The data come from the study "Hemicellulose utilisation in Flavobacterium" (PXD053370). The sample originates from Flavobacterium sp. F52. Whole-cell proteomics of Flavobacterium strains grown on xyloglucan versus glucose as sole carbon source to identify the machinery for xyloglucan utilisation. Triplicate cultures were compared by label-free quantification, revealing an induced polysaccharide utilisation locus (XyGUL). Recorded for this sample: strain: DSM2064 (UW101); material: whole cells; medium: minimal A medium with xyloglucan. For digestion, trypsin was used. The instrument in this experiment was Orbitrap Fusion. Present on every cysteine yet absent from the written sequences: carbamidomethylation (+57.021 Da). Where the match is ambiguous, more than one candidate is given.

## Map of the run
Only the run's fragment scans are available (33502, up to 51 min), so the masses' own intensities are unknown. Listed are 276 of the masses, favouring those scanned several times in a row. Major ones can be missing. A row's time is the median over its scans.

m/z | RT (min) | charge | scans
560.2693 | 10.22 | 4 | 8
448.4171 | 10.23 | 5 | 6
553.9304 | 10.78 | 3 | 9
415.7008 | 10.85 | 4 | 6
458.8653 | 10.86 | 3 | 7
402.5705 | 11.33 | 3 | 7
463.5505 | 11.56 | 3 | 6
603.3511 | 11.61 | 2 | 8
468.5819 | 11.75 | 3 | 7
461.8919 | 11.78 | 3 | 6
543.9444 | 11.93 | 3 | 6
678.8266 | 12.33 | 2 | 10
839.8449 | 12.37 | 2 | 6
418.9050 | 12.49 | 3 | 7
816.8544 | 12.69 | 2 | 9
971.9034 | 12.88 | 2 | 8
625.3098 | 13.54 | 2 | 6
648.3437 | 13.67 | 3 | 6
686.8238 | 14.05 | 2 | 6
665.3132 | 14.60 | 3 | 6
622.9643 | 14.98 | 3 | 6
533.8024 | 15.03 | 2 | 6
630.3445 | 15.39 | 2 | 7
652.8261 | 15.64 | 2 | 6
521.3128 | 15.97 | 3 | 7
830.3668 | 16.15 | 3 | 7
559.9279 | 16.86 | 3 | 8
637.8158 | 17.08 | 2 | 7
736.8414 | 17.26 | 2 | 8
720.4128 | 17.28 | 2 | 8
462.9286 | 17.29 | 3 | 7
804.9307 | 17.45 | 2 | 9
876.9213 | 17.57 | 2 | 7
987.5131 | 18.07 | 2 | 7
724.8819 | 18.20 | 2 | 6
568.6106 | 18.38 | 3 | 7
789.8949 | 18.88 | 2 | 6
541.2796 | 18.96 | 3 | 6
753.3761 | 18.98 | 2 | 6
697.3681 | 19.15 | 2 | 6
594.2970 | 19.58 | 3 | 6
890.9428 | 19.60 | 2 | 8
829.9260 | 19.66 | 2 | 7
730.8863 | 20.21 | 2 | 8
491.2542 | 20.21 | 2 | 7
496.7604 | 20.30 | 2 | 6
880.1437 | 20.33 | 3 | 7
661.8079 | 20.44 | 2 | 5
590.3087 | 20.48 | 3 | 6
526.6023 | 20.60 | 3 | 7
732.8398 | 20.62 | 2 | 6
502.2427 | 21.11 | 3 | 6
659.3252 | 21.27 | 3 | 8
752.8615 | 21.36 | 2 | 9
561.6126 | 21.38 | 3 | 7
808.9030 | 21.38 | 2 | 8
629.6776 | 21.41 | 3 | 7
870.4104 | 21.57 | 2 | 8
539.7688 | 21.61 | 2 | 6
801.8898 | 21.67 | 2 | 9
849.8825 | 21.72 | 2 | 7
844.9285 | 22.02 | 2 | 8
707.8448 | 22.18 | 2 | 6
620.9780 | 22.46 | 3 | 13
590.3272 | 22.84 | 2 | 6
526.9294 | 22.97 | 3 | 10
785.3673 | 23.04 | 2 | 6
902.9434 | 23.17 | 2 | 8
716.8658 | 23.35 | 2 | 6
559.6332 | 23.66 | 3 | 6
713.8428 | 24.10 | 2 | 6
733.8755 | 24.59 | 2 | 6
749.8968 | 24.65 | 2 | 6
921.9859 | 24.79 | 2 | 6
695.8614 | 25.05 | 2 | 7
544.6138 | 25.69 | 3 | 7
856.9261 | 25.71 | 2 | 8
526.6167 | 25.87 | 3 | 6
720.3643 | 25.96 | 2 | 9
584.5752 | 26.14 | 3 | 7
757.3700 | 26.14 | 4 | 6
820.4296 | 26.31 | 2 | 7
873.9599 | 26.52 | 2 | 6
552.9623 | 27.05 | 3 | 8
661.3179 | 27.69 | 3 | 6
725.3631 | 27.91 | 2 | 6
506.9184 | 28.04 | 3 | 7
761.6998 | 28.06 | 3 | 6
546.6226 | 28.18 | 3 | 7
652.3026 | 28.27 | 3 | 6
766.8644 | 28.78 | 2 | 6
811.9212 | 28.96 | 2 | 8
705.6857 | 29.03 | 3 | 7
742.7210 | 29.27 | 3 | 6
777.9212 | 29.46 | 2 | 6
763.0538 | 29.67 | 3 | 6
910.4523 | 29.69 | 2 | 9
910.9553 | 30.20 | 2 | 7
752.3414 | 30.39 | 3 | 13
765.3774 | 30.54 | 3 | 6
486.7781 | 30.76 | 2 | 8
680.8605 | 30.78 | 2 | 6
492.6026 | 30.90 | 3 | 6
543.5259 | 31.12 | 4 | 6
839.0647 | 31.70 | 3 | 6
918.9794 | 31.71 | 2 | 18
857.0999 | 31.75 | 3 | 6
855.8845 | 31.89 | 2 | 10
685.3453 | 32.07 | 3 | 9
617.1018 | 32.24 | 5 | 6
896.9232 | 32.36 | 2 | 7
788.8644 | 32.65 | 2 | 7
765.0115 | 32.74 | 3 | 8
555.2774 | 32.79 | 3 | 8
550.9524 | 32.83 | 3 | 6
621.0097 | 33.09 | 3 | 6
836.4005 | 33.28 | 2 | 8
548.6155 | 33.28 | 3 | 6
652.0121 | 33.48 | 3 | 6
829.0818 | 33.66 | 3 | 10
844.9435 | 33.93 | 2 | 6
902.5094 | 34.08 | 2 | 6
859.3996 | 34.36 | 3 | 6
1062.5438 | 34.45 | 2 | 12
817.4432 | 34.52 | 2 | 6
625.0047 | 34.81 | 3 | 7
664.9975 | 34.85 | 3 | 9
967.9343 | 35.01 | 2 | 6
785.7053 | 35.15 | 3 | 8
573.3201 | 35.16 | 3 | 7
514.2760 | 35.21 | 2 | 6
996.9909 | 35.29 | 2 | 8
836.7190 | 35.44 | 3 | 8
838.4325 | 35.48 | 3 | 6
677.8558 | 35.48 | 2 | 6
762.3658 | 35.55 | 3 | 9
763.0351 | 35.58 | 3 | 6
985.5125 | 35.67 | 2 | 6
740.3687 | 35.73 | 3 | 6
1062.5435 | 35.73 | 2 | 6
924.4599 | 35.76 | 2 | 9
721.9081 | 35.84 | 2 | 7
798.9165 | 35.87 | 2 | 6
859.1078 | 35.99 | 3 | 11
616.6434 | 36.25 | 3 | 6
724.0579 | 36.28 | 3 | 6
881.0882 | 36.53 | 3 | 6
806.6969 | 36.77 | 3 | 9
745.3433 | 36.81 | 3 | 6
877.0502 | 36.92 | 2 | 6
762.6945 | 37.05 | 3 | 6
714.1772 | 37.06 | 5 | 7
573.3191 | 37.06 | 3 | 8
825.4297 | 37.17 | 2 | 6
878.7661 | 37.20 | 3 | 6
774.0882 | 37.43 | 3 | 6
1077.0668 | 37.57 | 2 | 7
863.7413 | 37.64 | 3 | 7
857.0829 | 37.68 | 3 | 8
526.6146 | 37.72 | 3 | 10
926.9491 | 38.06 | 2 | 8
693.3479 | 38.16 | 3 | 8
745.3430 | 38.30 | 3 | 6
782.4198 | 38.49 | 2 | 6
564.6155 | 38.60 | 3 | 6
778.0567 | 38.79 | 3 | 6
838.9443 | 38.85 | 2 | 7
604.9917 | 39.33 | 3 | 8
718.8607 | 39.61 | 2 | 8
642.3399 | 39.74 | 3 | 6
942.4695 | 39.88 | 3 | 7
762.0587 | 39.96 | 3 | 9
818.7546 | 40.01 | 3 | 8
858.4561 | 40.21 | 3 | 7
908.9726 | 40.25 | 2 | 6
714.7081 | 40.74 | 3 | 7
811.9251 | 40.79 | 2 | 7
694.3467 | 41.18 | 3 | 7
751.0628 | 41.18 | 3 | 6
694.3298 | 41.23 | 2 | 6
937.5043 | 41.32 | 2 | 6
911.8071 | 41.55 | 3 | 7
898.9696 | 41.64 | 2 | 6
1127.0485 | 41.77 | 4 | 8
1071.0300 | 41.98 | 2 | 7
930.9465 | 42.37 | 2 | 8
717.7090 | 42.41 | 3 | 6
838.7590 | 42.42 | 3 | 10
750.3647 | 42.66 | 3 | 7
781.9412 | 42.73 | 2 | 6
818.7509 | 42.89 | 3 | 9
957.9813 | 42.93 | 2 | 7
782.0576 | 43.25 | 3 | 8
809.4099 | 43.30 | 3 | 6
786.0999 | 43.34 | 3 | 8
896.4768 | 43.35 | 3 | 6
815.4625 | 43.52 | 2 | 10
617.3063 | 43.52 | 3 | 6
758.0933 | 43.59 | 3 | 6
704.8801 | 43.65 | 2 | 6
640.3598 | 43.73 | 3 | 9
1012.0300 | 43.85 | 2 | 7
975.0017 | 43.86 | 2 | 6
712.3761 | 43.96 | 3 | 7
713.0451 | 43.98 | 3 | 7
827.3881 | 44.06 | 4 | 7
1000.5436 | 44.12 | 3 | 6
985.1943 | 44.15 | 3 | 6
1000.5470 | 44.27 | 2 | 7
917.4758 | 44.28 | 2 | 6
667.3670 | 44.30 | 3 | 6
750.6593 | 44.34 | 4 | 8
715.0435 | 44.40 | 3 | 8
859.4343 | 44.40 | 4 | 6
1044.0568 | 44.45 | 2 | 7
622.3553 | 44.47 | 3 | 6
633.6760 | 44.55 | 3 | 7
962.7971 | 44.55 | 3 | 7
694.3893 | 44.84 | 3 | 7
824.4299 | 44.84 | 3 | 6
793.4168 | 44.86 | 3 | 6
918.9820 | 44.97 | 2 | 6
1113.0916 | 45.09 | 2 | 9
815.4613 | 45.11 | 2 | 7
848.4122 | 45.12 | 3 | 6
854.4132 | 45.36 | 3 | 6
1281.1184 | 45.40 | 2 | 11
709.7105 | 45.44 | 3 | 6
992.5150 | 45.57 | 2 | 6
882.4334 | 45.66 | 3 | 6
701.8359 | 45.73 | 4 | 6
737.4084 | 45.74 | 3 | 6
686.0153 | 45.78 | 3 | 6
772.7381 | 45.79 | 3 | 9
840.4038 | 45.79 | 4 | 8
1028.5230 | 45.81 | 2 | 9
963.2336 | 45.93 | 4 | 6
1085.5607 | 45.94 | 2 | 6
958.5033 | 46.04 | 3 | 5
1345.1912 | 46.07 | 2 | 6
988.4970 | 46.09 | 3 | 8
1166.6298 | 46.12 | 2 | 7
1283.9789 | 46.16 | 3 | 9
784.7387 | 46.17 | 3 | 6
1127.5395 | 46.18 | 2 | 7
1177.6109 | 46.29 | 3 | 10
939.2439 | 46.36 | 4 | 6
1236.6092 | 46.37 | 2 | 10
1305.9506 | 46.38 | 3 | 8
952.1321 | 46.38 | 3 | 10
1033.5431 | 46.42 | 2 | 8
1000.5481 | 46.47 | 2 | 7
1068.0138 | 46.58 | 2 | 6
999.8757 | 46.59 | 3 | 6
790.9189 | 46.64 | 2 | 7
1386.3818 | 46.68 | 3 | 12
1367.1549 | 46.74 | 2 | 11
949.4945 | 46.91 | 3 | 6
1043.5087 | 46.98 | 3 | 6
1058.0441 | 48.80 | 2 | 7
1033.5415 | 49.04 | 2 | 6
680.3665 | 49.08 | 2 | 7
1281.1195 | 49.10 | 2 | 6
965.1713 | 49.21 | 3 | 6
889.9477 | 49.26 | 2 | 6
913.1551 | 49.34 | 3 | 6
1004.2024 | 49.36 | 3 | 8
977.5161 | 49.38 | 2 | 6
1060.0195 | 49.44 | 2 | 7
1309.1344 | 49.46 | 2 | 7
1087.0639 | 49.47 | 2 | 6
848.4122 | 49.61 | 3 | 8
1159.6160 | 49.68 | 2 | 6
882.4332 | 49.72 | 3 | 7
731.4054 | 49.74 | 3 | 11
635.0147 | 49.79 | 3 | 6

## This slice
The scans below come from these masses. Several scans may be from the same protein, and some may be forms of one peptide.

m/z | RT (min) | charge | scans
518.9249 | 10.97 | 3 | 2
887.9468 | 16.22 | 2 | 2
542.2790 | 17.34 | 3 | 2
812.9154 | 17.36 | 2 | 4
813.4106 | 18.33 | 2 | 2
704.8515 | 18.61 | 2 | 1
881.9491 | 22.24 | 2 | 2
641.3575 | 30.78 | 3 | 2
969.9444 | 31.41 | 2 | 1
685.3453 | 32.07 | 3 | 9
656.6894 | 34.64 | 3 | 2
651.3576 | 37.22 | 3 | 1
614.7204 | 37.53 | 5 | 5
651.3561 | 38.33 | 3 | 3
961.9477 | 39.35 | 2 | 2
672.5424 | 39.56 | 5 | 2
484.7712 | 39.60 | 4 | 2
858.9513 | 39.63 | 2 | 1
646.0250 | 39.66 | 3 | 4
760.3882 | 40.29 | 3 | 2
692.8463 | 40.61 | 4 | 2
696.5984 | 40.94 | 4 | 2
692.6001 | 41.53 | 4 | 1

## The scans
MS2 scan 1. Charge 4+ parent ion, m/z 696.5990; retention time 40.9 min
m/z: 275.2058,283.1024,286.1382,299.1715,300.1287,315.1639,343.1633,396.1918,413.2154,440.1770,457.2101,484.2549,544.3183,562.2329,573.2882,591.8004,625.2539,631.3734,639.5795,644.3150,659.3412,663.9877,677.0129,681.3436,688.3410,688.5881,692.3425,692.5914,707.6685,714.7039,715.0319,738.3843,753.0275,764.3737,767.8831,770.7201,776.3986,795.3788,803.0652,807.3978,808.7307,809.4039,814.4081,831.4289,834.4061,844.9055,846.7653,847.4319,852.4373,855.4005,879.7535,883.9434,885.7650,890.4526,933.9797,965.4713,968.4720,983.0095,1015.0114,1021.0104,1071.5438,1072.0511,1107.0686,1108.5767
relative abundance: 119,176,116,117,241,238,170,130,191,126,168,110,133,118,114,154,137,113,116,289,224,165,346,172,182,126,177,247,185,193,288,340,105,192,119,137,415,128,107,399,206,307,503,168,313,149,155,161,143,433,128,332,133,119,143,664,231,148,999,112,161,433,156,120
Shortlist: {"GGDLNNAIVYVDKEISESTM[+15.9949]ENLKK": "99%"}
Source protein: Multifunctional fusion protein (lpxC, A0AAC9D2R4, Flavobacterium anhuiense)
Peak assignments: y17 2+ at 1015.0114, y16 2+ at 965.4713, y21 3+ at 814.4081, y20 3+ at 776.3986, y17 3+ at 677.0129, y19 3+ at 738.3843, y15 2+ at 883.9434, y14 2+ at 834.4061, y18 3+ isotope at 715.0319, parent-NH3 4+ isotope at 692.5914, int NNA at 300.1287, a4 at 315.1639, y18 3+ at 714.7039, int LNNA at 413.2154, parent-NH3 4+ at 692.3425, b4 at 343.1633, b5 at 457.2101, y18 2+ at 1071.5438, y19 2+ at 1107.0686, y17-CH4SO 2+ at 983.0095, b7-NH3 at 625.2539, b24 3+ at 879.7535, b5-NH3 at 440.1770, y13-H2O 2+ at 767.8831, y2 at 275.2058, y23 3+ at 890.4526, int NAI at 299.1715, int GDL at 286.1382, y5 at 631.3734

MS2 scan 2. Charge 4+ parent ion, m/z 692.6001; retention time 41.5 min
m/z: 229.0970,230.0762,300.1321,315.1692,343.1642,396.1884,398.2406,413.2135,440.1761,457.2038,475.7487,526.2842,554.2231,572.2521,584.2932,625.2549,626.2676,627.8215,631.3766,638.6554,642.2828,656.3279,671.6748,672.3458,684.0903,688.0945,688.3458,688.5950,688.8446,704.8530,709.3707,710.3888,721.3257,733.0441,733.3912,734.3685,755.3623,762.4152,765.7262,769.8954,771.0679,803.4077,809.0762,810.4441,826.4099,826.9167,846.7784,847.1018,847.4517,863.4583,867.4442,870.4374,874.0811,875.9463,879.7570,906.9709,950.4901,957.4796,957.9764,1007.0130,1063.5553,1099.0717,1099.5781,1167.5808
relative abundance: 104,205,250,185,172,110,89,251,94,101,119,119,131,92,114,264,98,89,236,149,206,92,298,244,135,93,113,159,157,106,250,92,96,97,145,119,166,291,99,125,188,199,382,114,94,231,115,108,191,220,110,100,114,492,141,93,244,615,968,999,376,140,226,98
Compared with scan 1, this peptide measures about 16.00 Da lighter. Shared peaks include scan 1's b4, b5 and y5. Shifted by that mass, divided by the ion's charge: that scan's y14 2+ to 826.4099, y15 2+ to 875.9463, y16 2+ to 957.4796, y17 2+ to 1007.0130, y17 3+ to 671.6748.
Shortlist: {"GGDLNNAIVYVDKEISESTMENLKK": "99%"}
Source protein: Multifunctional fusion protein (lpxC, A0AAC9D2R4, Flavobacterium anhuiense)
Peak assignments: y17 2+ at 1007.0130, y16 2+ isotope at 957.9764, y16 2+ at 957.4796, y15 2+ at 875.9463, y21 3+ at 809.0762, y18 2+ at 1063.5553, y17 3+ at 671.6748, y6 at 762.4152, b7-NH3 at 625.2549, int LNNA at 413.2135, y18 3+ at 709.3707, int NNA at 300.1321, y8 at 950.4901, y5 at 631.3766, y19 2+ isotope at 1099.5781, y7 at 863.4583, b7 at 642.2828, b3 at 230.0762, y20 3+ at 771.0679, b4 at 343.1642, b8 at 755.3623, parent-NH3 4+ isotope at 688.5950, parent-NH3 4+ 2nd isotope at 688.8446, y16 3+ at 638.6554, y19 2+ at 1099.0717, b6-NH3 at 554.2231, y8 2+ at 475.7487, y22 3+ at 846.7784, y15 3+ at 584.2932, parent-NH3 4+ at 688.3458, y15-NH3 2+ at 867.4442, y12 2+ at 704.8530, b5 at 457.2038, y19 3+ at 733.0441, y14 2+ at 826.4099, b5-NH3 at 440.1761, parent-H2O 4+ at 688.0945, int NAIV at 398.2406

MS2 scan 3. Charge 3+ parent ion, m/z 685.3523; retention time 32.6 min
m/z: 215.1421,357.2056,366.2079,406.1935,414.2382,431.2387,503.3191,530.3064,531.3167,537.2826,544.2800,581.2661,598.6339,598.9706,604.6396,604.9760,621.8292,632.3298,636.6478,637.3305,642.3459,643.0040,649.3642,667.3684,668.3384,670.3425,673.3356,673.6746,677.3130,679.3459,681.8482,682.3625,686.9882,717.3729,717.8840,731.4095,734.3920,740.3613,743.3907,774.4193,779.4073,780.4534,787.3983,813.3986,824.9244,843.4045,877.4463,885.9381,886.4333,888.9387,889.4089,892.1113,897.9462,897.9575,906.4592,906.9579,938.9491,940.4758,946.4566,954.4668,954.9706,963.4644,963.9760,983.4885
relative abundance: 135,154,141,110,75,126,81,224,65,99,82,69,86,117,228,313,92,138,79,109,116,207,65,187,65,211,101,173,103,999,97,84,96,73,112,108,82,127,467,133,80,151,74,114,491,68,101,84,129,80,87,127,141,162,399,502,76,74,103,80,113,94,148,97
Shortlist: {"EIYYKDGLYELHVFHK": "99%"}
Peak assignments: y11 2+ at 679.3459, y14 2+ isotope at 906.9579, y13 2+ at 824.9244, y12 2+ at 743.3907, y14 2+ at 906.4592, y14 3+ isotope at 604.9760, y14 3+ at 604.6396, y4 at 530.3064, y11-H2O 2+ at 670.3425, y5 at 667.3684, y6 at 780.4534, y14-NH3 2+ at 897.9462, a2 at 215.1421, b14 2+ isotope at 886.4333, y3 at 431.2387, b15 2+ isotope at 954.9706, b3 at 406.1935, y10 2+ at 621.8292, b14 2+ at 885.9381, y12-H2O 2+ at 734.3920, b15 2+ at 954.4668

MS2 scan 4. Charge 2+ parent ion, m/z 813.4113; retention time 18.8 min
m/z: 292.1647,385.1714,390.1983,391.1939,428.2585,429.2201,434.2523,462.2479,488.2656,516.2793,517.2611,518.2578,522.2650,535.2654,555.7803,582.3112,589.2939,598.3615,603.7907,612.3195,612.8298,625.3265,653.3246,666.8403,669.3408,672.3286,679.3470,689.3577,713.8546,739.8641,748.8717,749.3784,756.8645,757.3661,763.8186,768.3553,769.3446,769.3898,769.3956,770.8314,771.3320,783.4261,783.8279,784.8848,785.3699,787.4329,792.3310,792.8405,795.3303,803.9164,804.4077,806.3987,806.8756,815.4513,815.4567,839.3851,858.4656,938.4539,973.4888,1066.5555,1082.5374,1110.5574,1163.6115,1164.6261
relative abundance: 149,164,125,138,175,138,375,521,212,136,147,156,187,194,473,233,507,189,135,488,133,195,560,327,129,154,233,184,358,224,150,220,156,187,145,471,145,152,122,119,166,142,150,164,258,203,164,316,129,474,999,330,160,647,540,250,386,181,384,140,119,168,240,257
Shortlist: {"LSSDLHN[+0.9840]AVVAQNEK": "99%"}
Source protein: Bacterial leucyl aminopeptidase (BB050_02931, A0AAC9D3R1, Flavobacterium anhuiense)
Peak assignments: parent-H2O 2+ at 804.4077, b6 at 653.3246, y5 at 589.2939, y11 2+ at 612.3195, y10 2+ at 555.7803, b7 at 768.3553, y8 at 858.4656, y9 at 973.4888, b13-H2O 2+ at 666.8403, b8 at 839.3851, y7 at 787.4329, a6 at 625.3265, y14 2+ isotope at 757.3661, b9 at 938.4539, y10 at 1110.5574, b4-H2O at 385.1714, y4 at 518.2578, y14 2+ at 756.8645, y3 at 390.1983

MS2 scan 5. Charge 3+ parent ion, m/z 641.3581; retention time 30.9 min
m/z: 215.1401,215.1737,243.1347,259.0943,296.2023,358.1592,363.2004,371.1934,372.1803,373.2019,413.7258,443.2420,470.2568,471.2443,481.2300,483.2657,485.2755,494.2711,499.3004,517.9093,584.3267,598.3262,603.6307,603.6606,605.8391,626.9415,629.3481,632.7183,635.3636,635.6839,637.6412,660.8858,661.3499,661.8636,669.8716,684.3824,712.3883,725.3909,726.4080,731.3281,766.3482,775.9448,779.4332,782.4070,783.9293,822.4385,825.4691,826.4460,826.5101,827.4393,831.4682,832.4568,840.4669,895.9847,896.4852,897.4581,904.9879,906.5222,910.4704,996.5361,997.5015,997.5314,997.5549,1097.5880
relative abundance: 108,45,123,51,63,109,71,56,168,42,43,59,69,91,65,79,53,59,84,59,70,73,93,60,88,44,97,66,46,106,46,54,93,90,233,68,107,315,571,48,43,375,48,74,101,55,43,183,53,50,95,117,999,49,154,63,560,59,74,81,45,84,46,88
Shortlist: {"IEEVIQLTGLTPESHKK": "99%"}
Source protein: Protein involved in gliding motility GldA (SAMN02927916_0414, A0ABY0L805, Flavobacterium anhuiense)
Peak assignments: y15 2+ at 840.4669, y13 2+ at 726.4080, y16 2+ at 904.9879, y14 2+ at 775.9448, y6 at 725.3909, y12 2+ at 669.8716, y7 at 826.4460, b3 at 372.1803, y16-NH3 2+ at 896.4852, b2 at 243.1347, int EEV at 358.1592, a2 at 215.1401, b6 at 712.3883, parent-NH3 3+ at 635.6839, y15-H2O 2+ at 831.4682, y12-NH3 2+ at 661.3499, b4 at 471.2443, y11 2+ at 605.8391, y10 at 1097.5880, y4 at 499.3004, y9 isotope at 997.5314, y9 at 996.5361, y6 2+ at 363.2004, b5 at 584.3267, int EVIQ at 470.2568, y16 3+ at 603.6606, y16-H2O 2+ at 895.9847, parent-H2O 3+ at 635.3636, y7 2+ at 413.7258, b7 at 825.4691

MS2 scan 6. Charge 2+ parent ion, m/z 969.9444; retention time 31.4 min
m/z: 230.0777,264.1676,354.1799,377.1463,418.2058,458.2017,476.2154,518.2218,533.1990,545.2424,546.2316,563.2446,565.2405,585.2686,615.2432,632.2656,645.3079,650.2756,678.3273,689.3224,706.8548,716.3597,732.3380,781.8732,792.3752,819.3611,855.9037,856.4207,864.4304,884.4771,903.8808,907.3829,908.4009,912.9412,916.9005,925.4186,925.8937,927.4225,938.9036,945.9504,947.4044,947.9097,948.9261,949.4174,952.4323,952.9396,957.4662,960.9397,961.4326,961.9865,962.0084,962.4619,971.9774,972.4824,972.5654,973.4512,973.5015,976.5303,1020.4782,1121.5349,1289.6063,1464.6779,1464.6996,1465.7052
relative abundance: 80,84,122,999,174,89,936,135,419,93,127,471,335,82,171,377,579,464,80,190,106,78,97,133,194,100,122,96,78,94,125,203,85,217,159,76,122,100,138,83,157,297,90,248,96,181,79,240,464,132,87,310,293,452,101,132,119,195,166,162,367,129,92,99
Shortlist: {"DNFVSSPATIDNIM[+15.9949]NER": "99%"}
Peak assignments: b3 at 377.1463, b4 at 476.2154, y11 2+ at 645.3079, b5 at 563.2446, b6 at 650.2756, parent-NH3 2+ at 961.4326, b6-H2O at 632.2656, y11 at 1289.6063, y4 at 565.2405, parent-H2O 2+ at 960.9397, y7 at 907.3829, y6 at 792.3752, y3 at 418.2058, y8 at 1020.4782, y9 at 1121.5349, y14 2+ at 781.8732, y13 2+ at 732.3380, b5-H2O at 545.2424, b4-H2O at 458.2017, b2 at 230.0777, y5 at 678.3273

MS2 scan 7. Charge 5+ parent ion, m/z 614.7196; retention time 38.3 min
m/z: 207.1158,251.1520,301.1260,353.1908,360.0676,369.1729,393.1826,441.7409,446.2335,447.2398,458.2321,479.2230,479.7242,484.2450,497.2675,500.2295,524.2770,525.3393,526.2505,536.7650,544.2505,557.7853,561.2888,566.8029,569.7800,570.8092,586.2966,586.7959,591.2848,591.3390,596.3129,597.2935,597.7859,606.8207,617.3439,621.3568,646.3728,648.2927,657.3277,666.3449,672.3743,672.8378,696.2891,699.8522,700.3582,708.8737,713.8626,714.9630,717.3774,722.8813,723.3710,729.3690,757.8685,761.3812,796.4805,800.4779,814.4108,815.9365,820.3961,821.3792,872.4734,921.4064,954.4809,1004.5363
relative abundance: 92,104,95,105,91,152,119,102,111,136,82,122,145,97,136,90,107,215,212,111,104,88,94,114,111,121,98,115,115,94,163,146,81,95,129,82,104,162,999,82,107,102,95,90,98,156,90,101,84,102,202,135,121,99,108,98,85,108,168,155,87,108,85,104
Shortlist: {"AFGKDEISVKPNGVLDN[+0.9840]LTLHYPNEAAR": "55%", "AFGKDEISVKPN[+0.9840]GVLDNLTLHYPNEAAR": "20%", "AFGKDEISVKPNGVLDNLTLHYPNEAAR isolated at M+1": "5%"}
Source protein: a variant or close relative of Multifunctional fusion protein (lpxC, A0AAC9D2R4, Flavobacterium anhuiense)
Peak assignments for the first candidate: y6 at 657.3277, y7 at 820.3961, b6 at 648.2927, y8 2+ isotope at 479.7242, y8 2+ at 479.2230, y13 2+ at 757.8685, y10 2+ isotope at 586.7959, y4 at 446.2335, b7 at 761.3812, y10 2+ at 586.2966, y12 2+ at 700.3582, y14 2+ at 814.4108

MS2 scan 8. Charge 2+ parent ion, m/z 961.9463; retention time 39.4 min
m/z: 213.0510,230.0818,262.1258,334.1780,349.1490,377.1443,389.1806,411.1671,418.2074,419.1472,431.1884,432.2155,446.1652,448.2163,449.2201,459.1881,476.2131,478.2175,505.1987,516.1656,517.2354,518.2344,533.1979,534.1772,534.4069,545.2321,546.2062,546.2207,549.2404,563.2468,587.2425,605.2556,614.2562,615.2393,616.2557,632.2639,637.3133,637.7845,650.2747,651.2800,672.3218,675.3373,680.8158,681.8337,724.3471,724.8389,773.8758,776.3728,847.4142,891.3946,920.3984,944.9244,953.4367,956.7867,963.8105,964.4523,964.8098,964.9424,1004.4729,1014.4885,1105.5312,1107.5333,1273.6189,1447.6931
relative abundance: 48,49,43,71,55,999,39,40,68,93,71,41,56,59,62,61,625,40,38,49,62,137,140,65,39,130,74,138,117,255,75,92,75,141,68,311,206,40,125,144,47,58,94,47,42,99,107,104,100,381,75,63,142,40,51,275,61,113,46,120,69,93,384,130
Against scan 6, the neutral mass is about 16.00 Da lighter. Recurring here: scan 6's b3, b4, b5, b6 and y3. Moved by the same mass: scan 6's y4 to 549.2404, y6 to 776.3728, y7 to 891.3946, y8 to 1004.4729, y9 to 1105.5312.
Shortlist: {"DNFVSSPATIDNIMNER": "99%"}
Peak assignments: b3 at 377.1443, b4 at 476.2131, y11 at 1273.6189, y7 at 891.3946, b6-H2O at 632.2639, b5 at 563.2468, y11 2+ at 637.3133, parent-NH3 2+ at 953.4367, b5-NH3 at 546.2207, b5-H2O at 545.2321, y13 at 1447.6931, b6 at 650.2747, b10-H2O at 1014.4885, y4 at 549.2404, y14 2+ at 773.8758, y6 at 776.3728, y15 2+ at 847.4142, int FVS at 334.1780, y9 at 1105.5312, y3 at 418.2074, b4-NH3 at 459.1881, a4 at 448.2163, a3 at 349.1490, b2-NH3 at 213.0510, y12-NH3 2+ at 672.3218, y8 at 1004.4729, y13 2+ at 724.3471

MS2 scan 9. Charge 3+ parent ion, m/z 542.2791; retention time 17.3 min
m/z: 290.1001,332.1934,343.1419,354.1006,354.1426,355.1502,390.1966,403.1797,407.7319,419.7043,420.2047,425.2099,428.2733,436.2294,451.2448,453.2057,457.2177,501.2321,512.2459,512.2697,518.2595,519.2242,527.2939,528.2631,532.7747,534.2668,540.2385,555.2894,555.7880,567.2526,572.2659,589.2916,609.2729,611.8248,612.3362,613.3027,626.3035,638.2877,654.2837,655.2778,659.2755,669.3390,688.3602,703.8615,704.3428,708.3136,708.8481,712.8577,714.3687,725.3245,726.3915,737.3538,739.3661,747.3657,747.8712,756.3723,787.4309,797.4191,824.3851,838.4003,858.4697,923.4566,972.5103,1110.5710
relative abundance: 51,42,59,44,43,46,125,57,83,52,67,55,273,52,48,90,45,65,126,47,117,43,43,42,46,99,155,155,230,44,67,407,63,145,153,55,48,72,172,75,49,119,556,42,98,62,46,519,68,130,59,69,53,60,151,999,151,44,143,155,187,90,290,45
Relative to scan 4, the neutral mass is about 0.99 Da lighter. Shared peaks include that scan's y3, y4, y5, y7 and y8. Moved by the same mass, divided by the ion's charge: that scan's b8 to 838.4003, y9 to 972.5103, y10 2+ to 555.2894, y11 2+ to 611.8248, y14 2+ to 756.3723.
Shortlist: {"LSSDLHNAVVAQNEK": "99%"}
Source protein: Bacterial leucyl aminopeptidase (BB050_02931, A0AAC9D3R1, Flavobacterium anhuiense)
Peak assignments: y14 2+ at 756.3723, y6 at 688.3602, y13 2+ at 712.8577, y5 at 589.2916, y9 at 972.5103, y8 at 858.4697, y10 2+ at 555.2894, b8 at 838.4003, y14-NH3 2+ at 747.8712, y7 at 787.4309, y11 2+ at 611.8248, y3 at 390.1966, y12 2+ at 669.3390, y4 at 518.2595, y13-NH3 2+ at 704.3428, int SDLH at 453.2057, y5-NH3 at 572.2659, y4-NH3 at 501.2321, y14-H2O 2+ at 747.3657, b4 at 403.1797, b8 2+ at 419.7043, int LHNA at 436.2294, y13-H2O 2+ at 703.8615

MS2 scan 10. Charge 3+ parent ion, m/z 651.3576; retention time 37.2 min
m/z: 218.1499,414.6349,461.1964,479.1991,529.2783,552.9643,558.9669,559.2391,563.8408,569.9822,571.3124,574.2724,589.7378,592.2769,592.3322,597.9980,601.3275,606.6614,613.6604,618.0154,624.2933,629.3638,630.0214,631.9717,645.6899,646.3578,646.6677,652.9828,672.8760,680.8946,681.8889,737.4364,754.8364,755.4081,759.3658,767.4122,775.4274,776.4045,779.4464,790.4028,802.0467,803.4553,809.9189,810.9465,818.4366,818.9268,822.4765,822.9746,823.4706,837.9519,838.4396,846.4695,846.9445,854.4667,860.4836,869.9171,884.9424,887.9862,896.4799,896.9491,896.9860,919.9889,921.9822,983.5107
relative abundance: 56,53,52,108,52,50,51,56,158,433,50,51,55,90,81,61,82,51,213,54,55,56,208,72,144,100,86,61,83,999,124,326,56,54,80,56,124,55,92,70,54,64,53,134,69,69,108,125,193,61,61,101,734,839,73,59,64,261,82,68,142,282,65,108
Shortlist: {"IMSM[+15.9949]LPHRPPFLLIDR": "90%"}
Source protein: Multifunctional fusion protein (lpxC, A0AAC9D2R4, Flavobacterium anhuiense)
Peak assignments: y11 2+ at 680.8946, y14 2+ at 854.4667, y14 3+ at 569.9822, y12 2+ at 737.4364, y15 2+ at 919.9889, y15-CH4SO 2+ at 887.9862, y15 3+ at 613.6604, parent-CH4SO 3+ at 630.0214, b14-H2O 2+ isotope at 823.4706, y9 2+ at 563.8408, parent-NH3 3+ at 645.6899, y13 2+ at 810.9465, b14-H2O 2+ at 822.9746, b13 2+ at 775.4274, b4 at 479.1991, y14-CH4SO 2+ at 822.4765, b5 at 592.2769, b4-H2O at 461.1964, b5-H2O at 574.2724

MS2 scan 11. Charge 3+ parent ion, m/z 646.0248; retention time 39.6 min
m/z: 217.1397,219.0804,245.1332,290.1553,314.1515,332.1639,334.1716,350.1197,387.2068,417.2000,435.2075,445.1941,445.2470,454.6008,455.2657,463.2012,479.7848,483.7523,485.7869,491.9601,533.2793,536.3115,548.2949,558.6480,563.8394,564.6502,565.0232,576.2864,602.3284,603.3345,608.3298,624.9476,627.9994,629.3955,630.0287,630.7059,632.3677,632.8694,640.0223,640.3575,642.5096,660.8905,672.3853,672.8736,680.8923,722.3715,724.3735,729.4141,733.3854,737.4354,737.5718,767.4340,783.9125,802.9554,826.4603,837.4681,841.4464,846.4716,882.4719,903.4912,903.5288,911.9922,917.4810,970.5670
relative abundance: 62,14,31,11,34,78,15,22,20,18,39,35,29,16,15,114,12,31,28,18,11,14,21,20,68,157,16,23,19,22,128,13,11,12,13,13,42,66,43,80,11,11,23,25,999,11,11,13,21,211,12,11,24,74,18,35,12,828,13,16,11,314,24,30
Compared with scan 10, this peptide measures about 16.00 Da lighter. Recurring here: that scan's y9 2+, y11 2+ and y12 2+. Moved by the same mass, divided by the ion's charge: scan 10's b4 to 463.2012, b5 to 576.2864, y13 2+ to 802.9554, y14 2+ to 846.4716, y14 3+ to 564.6502.
Shortlist: {"IMSMLPHRPPFLLIDR": "99%"}
Source protein: Multifunctional fusion protein (lpxC, A0AAC9D2R4, Flavobacterium anhuiense)
Peak assignments: y11 2+ at 680.8923, y14 2+ at 846.4716, y15 2+ at 911.9922, y12 2+ at 737.4354, y14 3+ at 564.6502, y15 3+ at 608.3298, b4 at 463.2012, parent-H2O 3+ isotope at 640.3575, b3 at 332.1639, y13 2+ at 802.9554, y9 2+ at 563.8394, parent-H2O 3+ at 640.0223, y10 2+ at 632.3677, a4 at 435.2075, y14-H2O 2+ at 837.4681, b4-H2O at 445.1941, b3-H2O at 314.1515, b2 at 245.1332, b8 2+ at 483.7523, y8 at 970.5670, y8 2+ at 485.7869, b5 at 576.2864, y11-NH3 2+ at 672.3853, int MSM at 350.1197, a5 at 548.2949, int PPFL at 455.2657, int MS at 219.0804, y5 at 629.3955

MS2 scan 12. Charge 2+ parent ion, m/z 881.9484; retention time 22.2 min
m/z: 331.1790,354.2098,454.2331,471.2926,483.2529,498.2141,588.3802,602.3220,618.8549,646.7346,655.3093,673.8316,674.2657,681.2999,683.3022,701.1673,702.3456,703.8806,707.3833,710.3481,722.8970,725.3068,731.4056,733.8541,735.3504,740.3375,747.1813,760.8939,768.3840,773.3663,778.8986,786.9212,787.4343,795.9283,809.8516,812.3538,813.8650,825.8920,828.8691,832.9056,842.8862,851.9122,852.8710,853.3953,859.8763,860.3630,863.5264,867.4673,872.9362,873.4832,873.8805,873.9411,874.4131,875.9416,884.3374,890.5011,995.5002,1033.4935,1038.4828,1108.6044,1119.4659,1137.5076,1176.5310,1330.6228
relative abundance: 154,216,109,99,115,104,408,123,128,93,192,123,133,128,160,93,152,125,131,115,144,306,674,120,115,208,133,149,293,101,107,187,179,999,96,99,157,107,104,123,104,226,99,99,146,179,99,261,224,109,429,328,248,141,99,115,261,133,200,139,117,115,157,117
Shortlist: {"GDEPQKIEYDALTKR": "90%"}
Source protein: Bacterial leucyl aminopeptidase (BB050_02931, A0AAC9D3R1, Flavobacterium anhuiense)
Peak assignments: y13 2+ at 795.9283, y12 2+ at 731.4056, y5 at 588.3802, b7 at 768.3840, y8 at 995.5002, parent-H2O 2+ at 872.9362, b6 at 655.3093, y13-H2O 2+ at 786.9212, y12-NH3 2+ at 722.8970, y9 at 1108.6044, y10 2+ at 618.8549, int EPQK at 483.2529

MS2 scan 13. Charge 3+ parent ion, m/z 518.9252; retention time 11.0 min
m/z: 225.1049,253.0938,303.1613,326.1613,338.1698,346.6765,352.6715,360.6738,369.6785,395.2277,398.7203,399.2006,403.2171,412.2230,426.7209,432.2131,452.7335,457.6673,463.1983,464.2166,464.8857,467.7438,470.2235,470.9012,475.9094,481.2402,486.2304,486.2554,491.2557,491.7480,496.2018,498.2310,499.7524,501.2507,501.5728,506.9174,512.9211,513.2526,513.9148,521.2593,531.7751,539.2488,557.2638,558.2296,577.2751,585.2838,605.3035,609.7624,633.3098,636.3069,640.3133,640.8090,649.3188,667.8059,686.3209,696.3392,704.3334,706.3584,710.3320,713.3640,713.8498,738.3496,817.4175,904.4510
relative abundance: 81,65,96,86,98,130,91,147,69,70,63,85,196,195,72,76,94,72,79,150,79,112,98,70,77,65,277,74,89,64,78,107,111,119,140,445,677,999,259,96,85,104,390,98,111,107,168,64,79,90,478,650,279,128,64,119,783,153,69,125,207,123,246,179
Shortlist: {"EKQQHSIFASHDK": "99%"}
Peak assignments: parent-NH3 3+ at 513.2526, y6 at 704.3334, parent-H2O 3+ at 512.9211, y11-NH3 2+ at 640.8090, y11-H2O 2+ at 640.3133, y5 at 557.2638, y11 2+ at 649.3188, y4 at 486.2304, y7 at 817.4175, y8 at 904.4510, b6-H2O 2+ at 360.6738, y12 2+ at 713.3640, b6 at 738.3496, b8 2+ at 499.7524, y10 2+ at 585.2838, y5-H2O at 539.2488, y9 2+ at 521.2593, y8 2+ at 452.7335, y6 2+ at 352.6715, b5 2+ at 326.1613, y3 at 399.2006, b5-H2O at 633.3098, y12 3+ at 475.9094, b6 2+ at 369.6785, int HD at 253.0938, y6-H2O at 686.3209

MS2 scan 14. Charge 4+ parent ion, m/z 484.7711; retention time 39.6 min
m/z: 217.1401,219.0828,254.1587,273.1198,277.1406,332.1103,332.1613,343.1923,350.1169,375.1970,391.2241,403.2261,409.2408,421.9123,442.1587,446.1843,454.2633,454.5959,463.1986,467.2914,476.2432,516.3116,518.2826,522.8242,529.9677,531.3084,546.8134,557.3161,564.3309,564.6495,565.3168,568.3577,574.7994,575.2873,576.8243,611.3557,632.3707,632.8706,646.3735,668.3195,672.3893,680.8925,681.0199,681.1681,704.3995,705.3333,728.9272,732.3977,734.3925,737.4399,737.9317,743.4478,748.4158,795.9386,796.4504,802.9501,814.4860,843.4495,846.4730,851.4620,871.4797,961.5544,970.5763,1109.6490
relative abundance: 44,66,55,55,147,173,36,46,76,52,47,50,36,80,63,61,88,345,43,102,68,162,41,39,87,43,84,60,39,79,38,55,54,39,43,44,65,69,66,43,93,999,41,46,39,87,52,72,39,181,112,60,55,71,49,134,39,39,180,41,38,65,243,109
The same neutral mass as scan 11, at another charge and at about the same time. Recurring here: scan 11's b4, y8, y10 2+, y11 2+, y12 2+, y13 2+, y14 2+ and y14 3+.
Shortlist: {"IMSMLPHRPPFLLIDR": "99%"}
Source protein: Multifunctional fusion protein (lpxC, A0AAC9D2R4, Flavobacterium anhuiense)
Peak assignments: y11 2+ at 680.8925, y8 at 970.5763, y12 2+ at 737.4399, y14 2+ at 846.4730, int MSM-H2O at 332.1103, y4 at 516.3116, y13 2+ at 802.9501, y9-NH3 at 1109.6490, y11-NH3 2+ at 672.3893, y11 3+ at 454.2633, y10 3+ at 421.9123, y14 3+ at 564.6495, int MSM at 350.1169, y10 2+ isotope at 632.8706, y10 2+ at 632.3707, int RP at 254.1587, y2-NH3 at 273.1198, y12-NH3 2+ at 728.9272, y3 at 403.2261, a2 at 217.1401, b4 at 463.1986, b3 at 332.1613

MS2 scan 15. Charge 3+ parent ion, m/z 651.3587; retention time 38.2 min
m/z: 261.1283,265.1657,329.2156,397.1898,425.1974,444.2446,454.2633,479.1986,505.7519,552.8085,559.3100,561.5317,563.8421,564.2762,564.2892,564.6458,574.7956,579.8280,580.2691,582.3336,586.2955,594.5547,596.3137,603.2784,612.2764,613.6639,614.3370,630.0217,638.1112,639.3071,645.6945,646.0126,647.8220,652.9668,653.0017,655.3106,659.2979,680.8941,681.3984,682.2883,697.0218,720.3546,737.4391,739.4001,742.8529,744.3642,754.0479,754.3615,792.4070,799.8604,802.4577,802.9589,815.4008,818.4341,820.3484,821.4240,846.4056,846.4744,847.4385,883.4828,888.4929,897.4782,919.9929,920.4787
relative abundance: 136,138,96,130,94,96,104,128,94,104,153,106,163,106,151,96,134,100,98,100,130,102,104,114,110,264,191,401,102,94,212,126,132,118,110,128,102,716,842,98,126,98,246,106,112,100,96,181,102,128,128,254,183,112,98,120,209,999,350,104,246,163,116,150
Same precursor as scan 10. A modification may sit on another residue here, which would move the fragments between the two sites. Recurring here: that scan's b4, y9 2+, y11 2+, y12 2+, y15 2+ and y15 3+.
Shortlist: {"IM[+15.9949]SMLPHRPPFLLIDR": "90%"}
Source protein: Multifunctional fusion protein (lpxC, A0AAC9D2R4, Flavobacterium anhuiense)
Peak assignments: y14 2+ at 846.4744, y11 2+ isotope at 681.3984, y11 2+ at 680.8941, parent-CH4SO 3+ at 630.0217, y15 3+ at 613.6639, y13 2+ at 802.9589, y12 2+ at 737.4391, y9 2+ at 563.8421, b2 at 261.1283, b4 at 479.1986, y15 2+ at 919.9929

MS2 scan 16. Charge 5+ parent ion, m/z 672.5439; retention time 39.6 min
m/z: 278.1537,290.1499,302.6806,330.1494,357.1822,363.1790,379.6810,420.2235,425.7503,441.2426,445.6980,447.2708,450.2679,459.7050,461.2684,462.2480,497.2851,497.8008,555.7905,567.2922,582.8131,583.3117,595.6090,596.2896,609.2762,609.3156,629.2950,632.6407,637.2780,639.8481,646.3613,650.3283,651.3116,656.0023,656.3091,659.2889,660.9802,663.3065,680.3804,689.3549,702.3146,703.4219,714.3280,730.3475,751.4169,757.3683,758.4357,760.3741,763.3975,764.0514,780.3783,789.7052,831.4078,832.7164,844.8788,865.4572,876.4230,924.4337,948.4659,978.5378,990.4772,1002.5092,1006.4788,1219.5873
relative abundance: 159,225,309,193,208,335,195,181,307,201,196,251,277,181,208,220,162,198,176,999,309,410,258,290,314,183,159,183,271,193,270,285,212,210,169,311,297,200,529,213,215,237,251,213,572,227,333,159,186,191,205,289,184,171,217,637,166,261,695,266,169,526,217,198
Shortlist: {"IKPHQVFAAGDLADPHGTHEVCLNAIFAAMK": "99%"}
Peak assignments: y5 at 567.2922, y17 2+ at 948.4659, y8 at 865.4572, y7 at 751.4169, y6 at 680.3804, b11 2+ isotope at 583.3117, int PHQ at 363.1790, int PHGTHE at 659.2889, b5 2+ at 302.6806, b11 2+ at 582.8131, b7 2+ at 425.7503, y22 3+ at 789.7052, y9 at 978.5378, b6 at 703.4219, int FAA at 290.1499, int PHQV at 462.2480, b8 2+ at 461.2684, y23 2+ at 1219.5873, y15 2+ at 831.4078, int PHQVF at 609.3156, y17 3+ at 632.6407, y4 at 420.2235, y2 at 278.1537

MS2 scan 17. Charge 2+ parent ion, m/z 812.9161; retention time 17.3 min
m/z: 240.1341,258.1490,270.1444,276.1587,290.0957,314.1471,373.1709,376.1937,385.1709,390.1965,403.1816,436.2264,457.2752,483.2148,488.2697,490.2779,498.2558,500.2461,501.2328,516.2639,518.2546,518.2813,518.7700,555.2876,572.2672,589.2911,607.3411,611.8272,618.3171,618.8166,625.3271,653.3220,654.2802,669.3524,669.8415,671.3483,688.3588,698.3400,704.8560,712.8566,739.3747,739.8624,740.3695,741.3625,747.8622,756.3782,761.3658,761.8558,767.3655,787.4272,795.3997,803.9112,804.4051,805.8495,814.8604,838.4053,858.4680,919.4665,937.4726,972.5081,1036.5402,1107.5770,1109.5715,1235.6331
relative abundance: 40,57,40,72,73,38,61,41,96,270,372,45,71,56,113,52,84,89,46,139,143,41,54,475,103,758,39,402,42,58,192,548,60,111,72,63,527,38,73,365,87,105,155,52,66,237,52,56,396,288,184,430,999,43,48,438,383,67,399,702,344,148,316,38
Same neutral mass as scan 9, in a different charge state and at about the same time. The peaks in common include that scan's y6, y7, y8, y9, y10 2+, y11 2+, y13 2+ and y14 2+.
Shortlist: {"LSSDLHNAVVAQNEK": "99%"}
Source protein: Bacterial leucyl aminopeptidase (BB050_02931, A0AAC9D3R1, Flavobacterium anhuiense)
Peak assignments: parent-NH3 2+ at 804.4051, y5 at 589.2911, y9 at 972.5081, b6 at 653.3220, y6 at 688.3588, y10 2+ at 555.2876, b8 at 838.4053, parent-H2O 2+ at 803.9112, y11 2+ at 611.8272, b9 at 937.4726, b7 at 767.3655, y8 at 858.4680, b4 at 403.1816, y13 2+ at 712.8566, b10 at 1036.5402, y10 at 1109.5715, y7 at 787.4272, y3 at 390.1965, y14 2+ at 756.3782, a6 at 625.3271, b14 2+ isotope at 740.3695, b11 at 1107.5770, y4 at 518.2546, b5 at 516.2639, a5 at 488.2697, b14 2+ at 739.8624, y5-NH3 at 572.2672, b4-H2O at 385.1709, y4-H2O at 500.2461, a7 at 739.3747, b5-H2O at 498.2558, int SSD at 290.0957, y2 at 276.1587, b9-H2O at 919.4665, y14-NH3 2+ at 747.8622, y3-NH3 at 373.1709, b12 2+ isotope at 618.8166, b10 2+ at 518.7700, y4-NH3 at 501.2328, int LHNA at 436.2264, b12 2+ at 618.3171, b3-H2O at 270.1444, b12 at 1235.6331, int AQN at 314.1471

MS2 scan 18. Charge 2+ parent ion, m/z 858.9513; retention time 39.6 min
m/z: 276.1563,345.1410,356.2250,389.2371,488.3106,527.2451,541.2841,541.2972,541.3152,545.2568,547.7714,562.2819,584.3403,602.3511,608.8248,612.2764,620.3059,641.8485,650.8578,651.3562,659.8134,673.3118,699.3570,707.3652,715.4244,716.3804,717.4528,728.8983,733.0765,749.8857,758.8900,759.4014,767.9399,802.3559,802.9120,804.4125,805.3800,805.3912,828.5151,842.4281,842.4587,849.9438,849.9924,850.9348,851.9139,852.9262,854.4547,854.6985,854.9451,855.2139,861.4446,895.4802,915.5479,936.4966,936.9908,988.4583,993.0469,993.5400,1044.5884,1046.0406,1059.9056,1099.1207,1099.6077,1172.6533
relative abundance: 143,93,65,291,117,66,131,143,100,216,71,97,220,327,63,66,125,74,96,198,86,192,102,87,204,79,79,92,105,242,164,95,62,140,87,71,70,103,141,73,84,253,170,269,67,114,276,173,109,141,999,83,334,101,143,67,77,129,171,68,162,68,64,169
Shortlist: {"LSSEQQESLLNVLEK": "99%"}
Peak assignments: y8 at 915.5479, y5 at 602.3511, y3 at 389.2371, parent-H2O 2+ at 849.9438, y13-H2O 2+ at 749.8857, y5-H2O at 584.3403, b5 at 545.2568, y6 at 715.4244, b6 at 673.3118, y9 at 1044.5884, y10 at 1172.6533, y13 2+ at 758.8900, y2 at 276.1563, y7 at 828.5151, b7 at 802.3559, y4 at 488.3106, y11 2+ at 650.8578, int SEQ at 345.1410, y11-H2O 2+ at 641.8485, b5-H2O at 527.2451

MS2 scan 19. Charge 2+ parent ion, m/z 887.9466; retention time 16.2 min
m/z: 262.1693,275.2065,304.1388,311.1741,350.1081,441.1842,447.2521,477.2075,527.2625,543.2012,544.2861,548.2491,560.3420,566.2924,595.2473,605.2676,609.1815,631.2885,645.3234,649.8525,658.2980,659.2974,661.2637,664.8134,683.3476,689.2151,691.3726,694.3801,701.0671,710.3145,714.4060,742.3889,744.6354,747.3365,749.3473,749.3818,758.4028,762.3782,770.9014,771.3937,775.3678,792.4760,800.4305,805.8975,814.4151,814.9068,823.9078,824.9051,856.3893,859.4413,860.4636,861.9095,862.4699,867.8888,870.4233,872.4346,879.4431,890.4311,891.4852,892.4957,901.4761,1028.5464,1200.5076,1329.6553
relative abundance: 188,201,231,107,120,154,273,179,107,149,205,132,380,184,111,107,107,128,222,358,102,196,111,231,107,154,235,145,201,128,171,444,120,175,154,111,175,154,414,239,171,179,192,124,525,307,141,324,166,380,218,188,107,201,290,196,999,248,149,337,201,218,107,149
Shortlist: {"FSGGQQAAHTVMIGDKK": "99%"}
Peak assignments: parent-NH3 2+ at 879.4431, y16 2+ at 814.4151, y14 2+ at 742.3889, y15 2+ at 770.9014, y5 at 560.3420, y12 2+ at 649.8525, b16 2+ at 814.9068, y4 at 447.2521, y6 at 691.3726, b13 2+ at 664.8134, y9 at 1028.5464, y2 at 275.2065, b5 at 477.2075, b8 at 747.3365, y15-NH3 2+ at 762.3782, y8 at 891.4852, b16-H2O 2+ at 805.8975, b6 at 605.2676, b7-H2O at 658.2980

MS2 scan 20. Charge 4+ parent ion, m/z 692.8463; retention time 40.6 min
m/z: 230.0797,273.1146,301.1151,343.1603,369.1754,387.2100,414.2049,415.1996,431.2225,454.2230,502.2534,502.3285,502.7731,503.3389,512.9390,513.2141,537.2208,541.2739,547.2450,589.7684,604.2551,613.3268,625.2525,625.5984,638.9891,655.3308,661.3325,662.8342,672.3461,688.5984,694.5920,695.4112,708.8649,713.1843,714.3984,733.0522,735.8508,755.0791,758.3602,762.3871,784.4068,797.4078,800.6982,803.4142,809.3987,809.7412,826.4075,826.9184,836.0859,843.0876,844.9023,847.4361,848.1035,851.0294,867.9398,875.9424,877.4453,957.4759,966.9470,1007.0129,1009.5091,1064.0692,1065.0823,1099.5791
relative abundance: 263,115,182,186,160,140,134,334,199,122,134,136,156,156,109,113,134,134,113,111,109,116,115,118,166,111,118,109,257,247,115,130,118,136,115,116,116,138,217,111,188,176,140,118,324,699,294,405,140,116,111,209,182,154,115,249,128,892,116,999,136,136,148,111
Relative to scan 2, this peptide measures about 0.98 Da heavier. Recurring here: scan 2's b3, b4, y14 2+, y15 2+, y16 2+, y17 2+ and y19 3+. Shifted by that mass, divided by the ion's charge: scan 2's y21 3+ to 809.3987.
Shortlist: {"GGDLNN[+0.9840]AIVYVDKEISESTMENLKK": "55%", "GGDLN[+0.9840]NAIVYVDKEISESTMENLKK": "25%", "GGDLNNAIVYVDKEISESTMENLKK isolated at M+1": "10%"}
Source protein: Multifunctional fusion protein (lpxC, A0AAC9D2R4, Flavobacterium anhuiense)
Peak assignments for the first candidate: y17 2+ at 1007.0129, y16 2+ at 957.4759, y21 3+ at 809.3987, y14 2+ at 826.4075, b3 at 230.0797, y15 2+ at 875.9424, parent-NH3 4+ at 688.5984, b4 at 343.1603, int NN[+0.9840]A at 301.1151, y4 at 502.3285, y19 3+ at 733.0522, b7-H2O at 625.2525, y13 3+ at 512.9390

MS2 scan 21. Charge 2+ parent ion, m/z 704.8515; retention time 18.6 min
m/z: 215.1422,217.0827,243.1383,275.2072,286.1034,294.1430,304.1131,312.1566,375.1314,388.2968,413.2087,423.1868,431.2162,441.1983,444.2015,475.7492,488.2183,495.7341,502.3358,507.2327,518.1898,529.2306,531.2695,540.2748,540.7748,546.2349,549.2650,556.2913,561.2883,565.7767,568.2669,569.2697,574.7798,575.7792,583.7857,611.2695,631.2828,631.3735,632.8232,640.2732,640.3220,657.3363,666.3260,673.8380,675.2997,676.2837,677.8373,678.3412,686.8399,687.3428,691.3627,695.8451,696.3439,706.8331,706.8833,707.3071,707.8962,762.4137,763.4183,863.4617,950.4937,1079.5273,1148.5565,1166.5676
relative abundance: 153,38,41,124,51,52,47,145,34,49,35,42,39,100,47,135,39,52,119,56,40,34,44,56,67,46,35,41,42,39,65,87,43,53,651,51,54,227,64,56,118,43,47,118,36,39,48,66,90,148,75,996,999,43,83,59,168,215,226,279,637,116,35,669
Relative to scan 2, the neutral mass is about 1358.68 Da lighter. Shared peaks include scan 2's y5, y6, y7, y8 and y8 2+.
Shortlist: {"EISESTMENLKK": "99%"}
Source protein: Multifunctional fusion protein (lpxC, A0AAC9D2R4, Flavobacterium anhuiense)
Peak assignments: parent-NH3 2+ at 696.3439, parent-H2O 2+ at 695.8451, y10 at 1166.5676, y10 2+ at 583.7857, y8 at 950.4937, y7 at 863.4617, y5 at 631.3735, y6 at 762.4137, a2 at 215.1422, b3-H2O at 312.1566, y8 2+ at 475.7492, y2 at 275.2072, y4 at 502.3358, y11 2+ at 640.3220, y9 at 1079.5273, b4-H2O at 441.1983, y9 2+ isotope at 540.7748, y9 2+ at 540.2748, int SES-H2O at 286.1034, y3 at 388.2968, int SES at 304.1131, b5 at 546.2349, y9-H2O 2+ at 531.2695, y10-H2O 2+ at 574.7798, int MENL at 488.2183, int SE at 217.0827, y10-H2O at 1148.5565, int MEN at 375.1314

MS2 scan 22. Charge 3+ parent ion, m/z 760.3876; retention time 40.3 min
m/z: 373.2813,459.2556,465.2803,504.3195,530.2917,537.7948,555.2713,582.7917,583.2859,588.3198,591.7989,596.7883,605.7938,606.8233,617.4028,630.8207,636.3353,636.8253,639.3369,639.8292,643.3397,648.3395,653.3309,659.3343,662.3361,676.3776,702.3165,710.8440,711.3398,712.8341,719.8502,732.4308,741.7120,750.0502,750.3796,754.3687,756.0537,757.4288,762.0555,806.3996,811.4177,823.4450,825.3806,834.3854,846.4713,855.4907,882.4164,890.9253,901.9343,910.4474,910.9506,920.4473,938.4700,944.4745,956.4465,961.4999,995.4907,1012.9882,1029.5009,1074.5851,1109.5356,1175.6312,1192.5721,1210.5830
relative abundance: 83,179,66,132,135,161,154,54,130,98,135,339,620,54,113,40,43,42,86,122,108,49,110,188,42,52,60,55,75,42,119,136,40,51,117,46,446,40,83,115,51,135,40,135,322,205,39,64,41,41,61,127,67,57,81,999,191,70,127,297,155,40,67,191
Shortlist: {"AKESNIIVLEDFNFEAPNTK": "90%"}
Peak assignments: b8 at 855.4907, y6 at 659.3343, y4 at 459.2556, y5 at 530.2917, y8 at 920.4473, y7 at 806.3996, b6 at 643.3397, b16 2+ at 910.9506, b11 2+ at 606.8233, y12 2+ at 712.8341

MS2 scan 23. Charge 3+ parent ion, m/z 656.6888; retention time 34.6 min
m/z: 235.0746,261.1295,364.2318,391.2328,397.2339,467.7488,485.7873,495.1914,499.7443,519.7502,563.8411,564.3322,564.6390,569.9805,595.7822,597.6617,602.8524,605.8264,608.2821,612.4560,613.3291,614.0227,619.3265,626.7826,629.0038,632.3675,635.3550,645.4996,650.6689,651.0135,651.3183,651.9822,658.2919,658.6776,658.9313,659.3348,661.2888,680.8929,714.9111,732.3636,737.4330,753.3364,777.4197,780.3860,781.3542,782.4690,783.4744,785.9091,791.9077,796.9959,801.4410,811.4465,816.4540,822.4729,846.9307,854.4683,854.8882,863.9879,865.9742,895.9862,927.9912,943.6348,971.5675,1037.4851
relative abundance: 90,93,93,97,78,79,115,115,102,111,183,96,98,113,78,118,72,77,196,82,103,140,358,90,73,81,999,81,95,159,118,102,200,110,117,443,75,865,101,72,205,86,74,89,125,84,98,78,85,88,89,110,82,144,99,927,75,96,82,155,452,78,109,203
Compared with scan 15, the neutral mass is about 15.99 Da heavier. The peaks in common include scan 15's b2, y9 2+, y11 2+ and y12 2+. Moved by the same mass, divided by the ion's charge: that scan's b4 to 495.1914, y14 2+ to 854.4683, y15 2+ to 927.9912.
Shortlist: {"IM[+15.9949]SM[+15.9949]LPHRPPFLLIDR": "90%"}
Source protein: Multifunctional fusion protein (lpxC, A0AAC9D2R4, Flavobacterium anhuiense)
Peak assignments: parent-CH4SO 3+ at 635.3550, y14 2+ at 854.4683, y11 2+ at 680.8929, y15 2+ at 927.9912, y12 2+ at 737.4330, b5 at 608.2821, y9 2+ at 563.8411, parent-NH3 3+ at 651.0135, y15-CH4SO 2+ at 895.9862, y14-CH4SO 2+ at 822.4729, y8 2+ at 485.7873, b4 at 495.1914, y14 3+ at 569.9805, b8 2+ at 499.7443, b2 at 261.1295, y10 2+ at 632.3675

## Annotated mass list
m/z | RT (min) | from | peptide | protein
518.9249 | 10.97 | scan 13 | EKQQHSIFASHDK | -
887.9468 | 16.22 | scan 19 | FSGGQQAAHTVMIGDKK | -
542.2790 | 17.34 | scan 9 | LSSDLHNAVVAQNEK | Bacterial leucyl aminopeptidase (A0AAC9D3R1)
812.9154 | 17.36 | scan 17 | LSSDLHNAVVAQNEK | Bacterial leucyl aminopeptidase (A0AAC9D3R1)
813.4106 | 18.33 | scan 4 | LSSDLHN[+0.9840]AVVAQNEK | Bacterial leucyl aminopeptidase (A0AAC9D3R1)
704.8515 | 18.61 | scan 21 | EISESTMENLKK | lpxC
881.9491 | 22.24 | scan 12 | GDEPQKIEYDALTKR | Bacterial leucyl aminopeptidase (A0AAC9D3R1)
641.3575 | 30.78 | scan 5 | IEEVIQLTGLTPESHKK | Protein involved in gliding motility GldA (A0ABY0L805)
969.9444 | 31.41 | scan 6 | DNFVSSPATIDNIM[+15.9949]NER | -
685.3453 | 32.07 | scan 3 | EIYYKDGLYELHVFHK | -
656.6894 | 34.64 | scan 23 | IM[+15.9949]SM[+15.9949]LPHRPPFLLIDR | lpxC
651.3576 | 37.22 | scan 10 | IMSM[+15.9949]LPHRPPFLLIDR | lpxC
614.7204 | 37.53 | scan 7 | AFGKDEISVKPNGVLDN[+0.9840]LTLHYPNEAAR (modification uncertain) | a variant or close relative of lpxC
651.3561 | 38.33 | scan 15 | IM[+15.9949]SMLPHRPPFLLIDR | lpxC
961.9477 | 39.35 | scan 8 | DNFVSSPATIDNIMNER | -
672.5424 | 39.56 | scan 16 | IKPHQVFAAGDLADPHGTHEVCLNAIFAAMK | -
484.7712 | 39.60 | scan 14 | IMSMLPHRPPFLLIDR | lpxC
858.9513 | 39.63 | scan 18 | LSSEQQESLLNVLEK | -
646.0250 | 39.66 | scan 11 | IMSMLPHRPPFLLIDR | lpxC
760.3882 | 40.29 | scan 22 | AKESNIIVLEDFNFEAPNTK | -
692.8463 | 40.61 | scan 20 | GGDLNN[+0.9840]AIVYVDKEISESTMENLKK (modification uncertain) | lpxC
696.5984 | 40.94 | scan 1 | GGDLNNAIVYVDKEISESTM[+15.9949]ENLKK | lpxC
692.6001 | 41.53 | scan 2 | GGDLNNAIVYVDKEISESTMENLKK | lpxC

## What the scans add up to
- Scans 1, 2, 7, 10, 11, 14, 15, 20, 21 and 23: 4 peptides of Multifunctional fusion protein (lpxC, A0AAC9D2R4, Flavobacterium anhuiense) or of its close relatives.
- Scans 4, 9, 12 and 17: 2 peptides of Bacterial leucyl aminopeptidase (BB050_02931, A0AAC9D3R1, Flavobacterium anhuiense). These scans cover residues 237-251 and 301-315 of its 338 residues.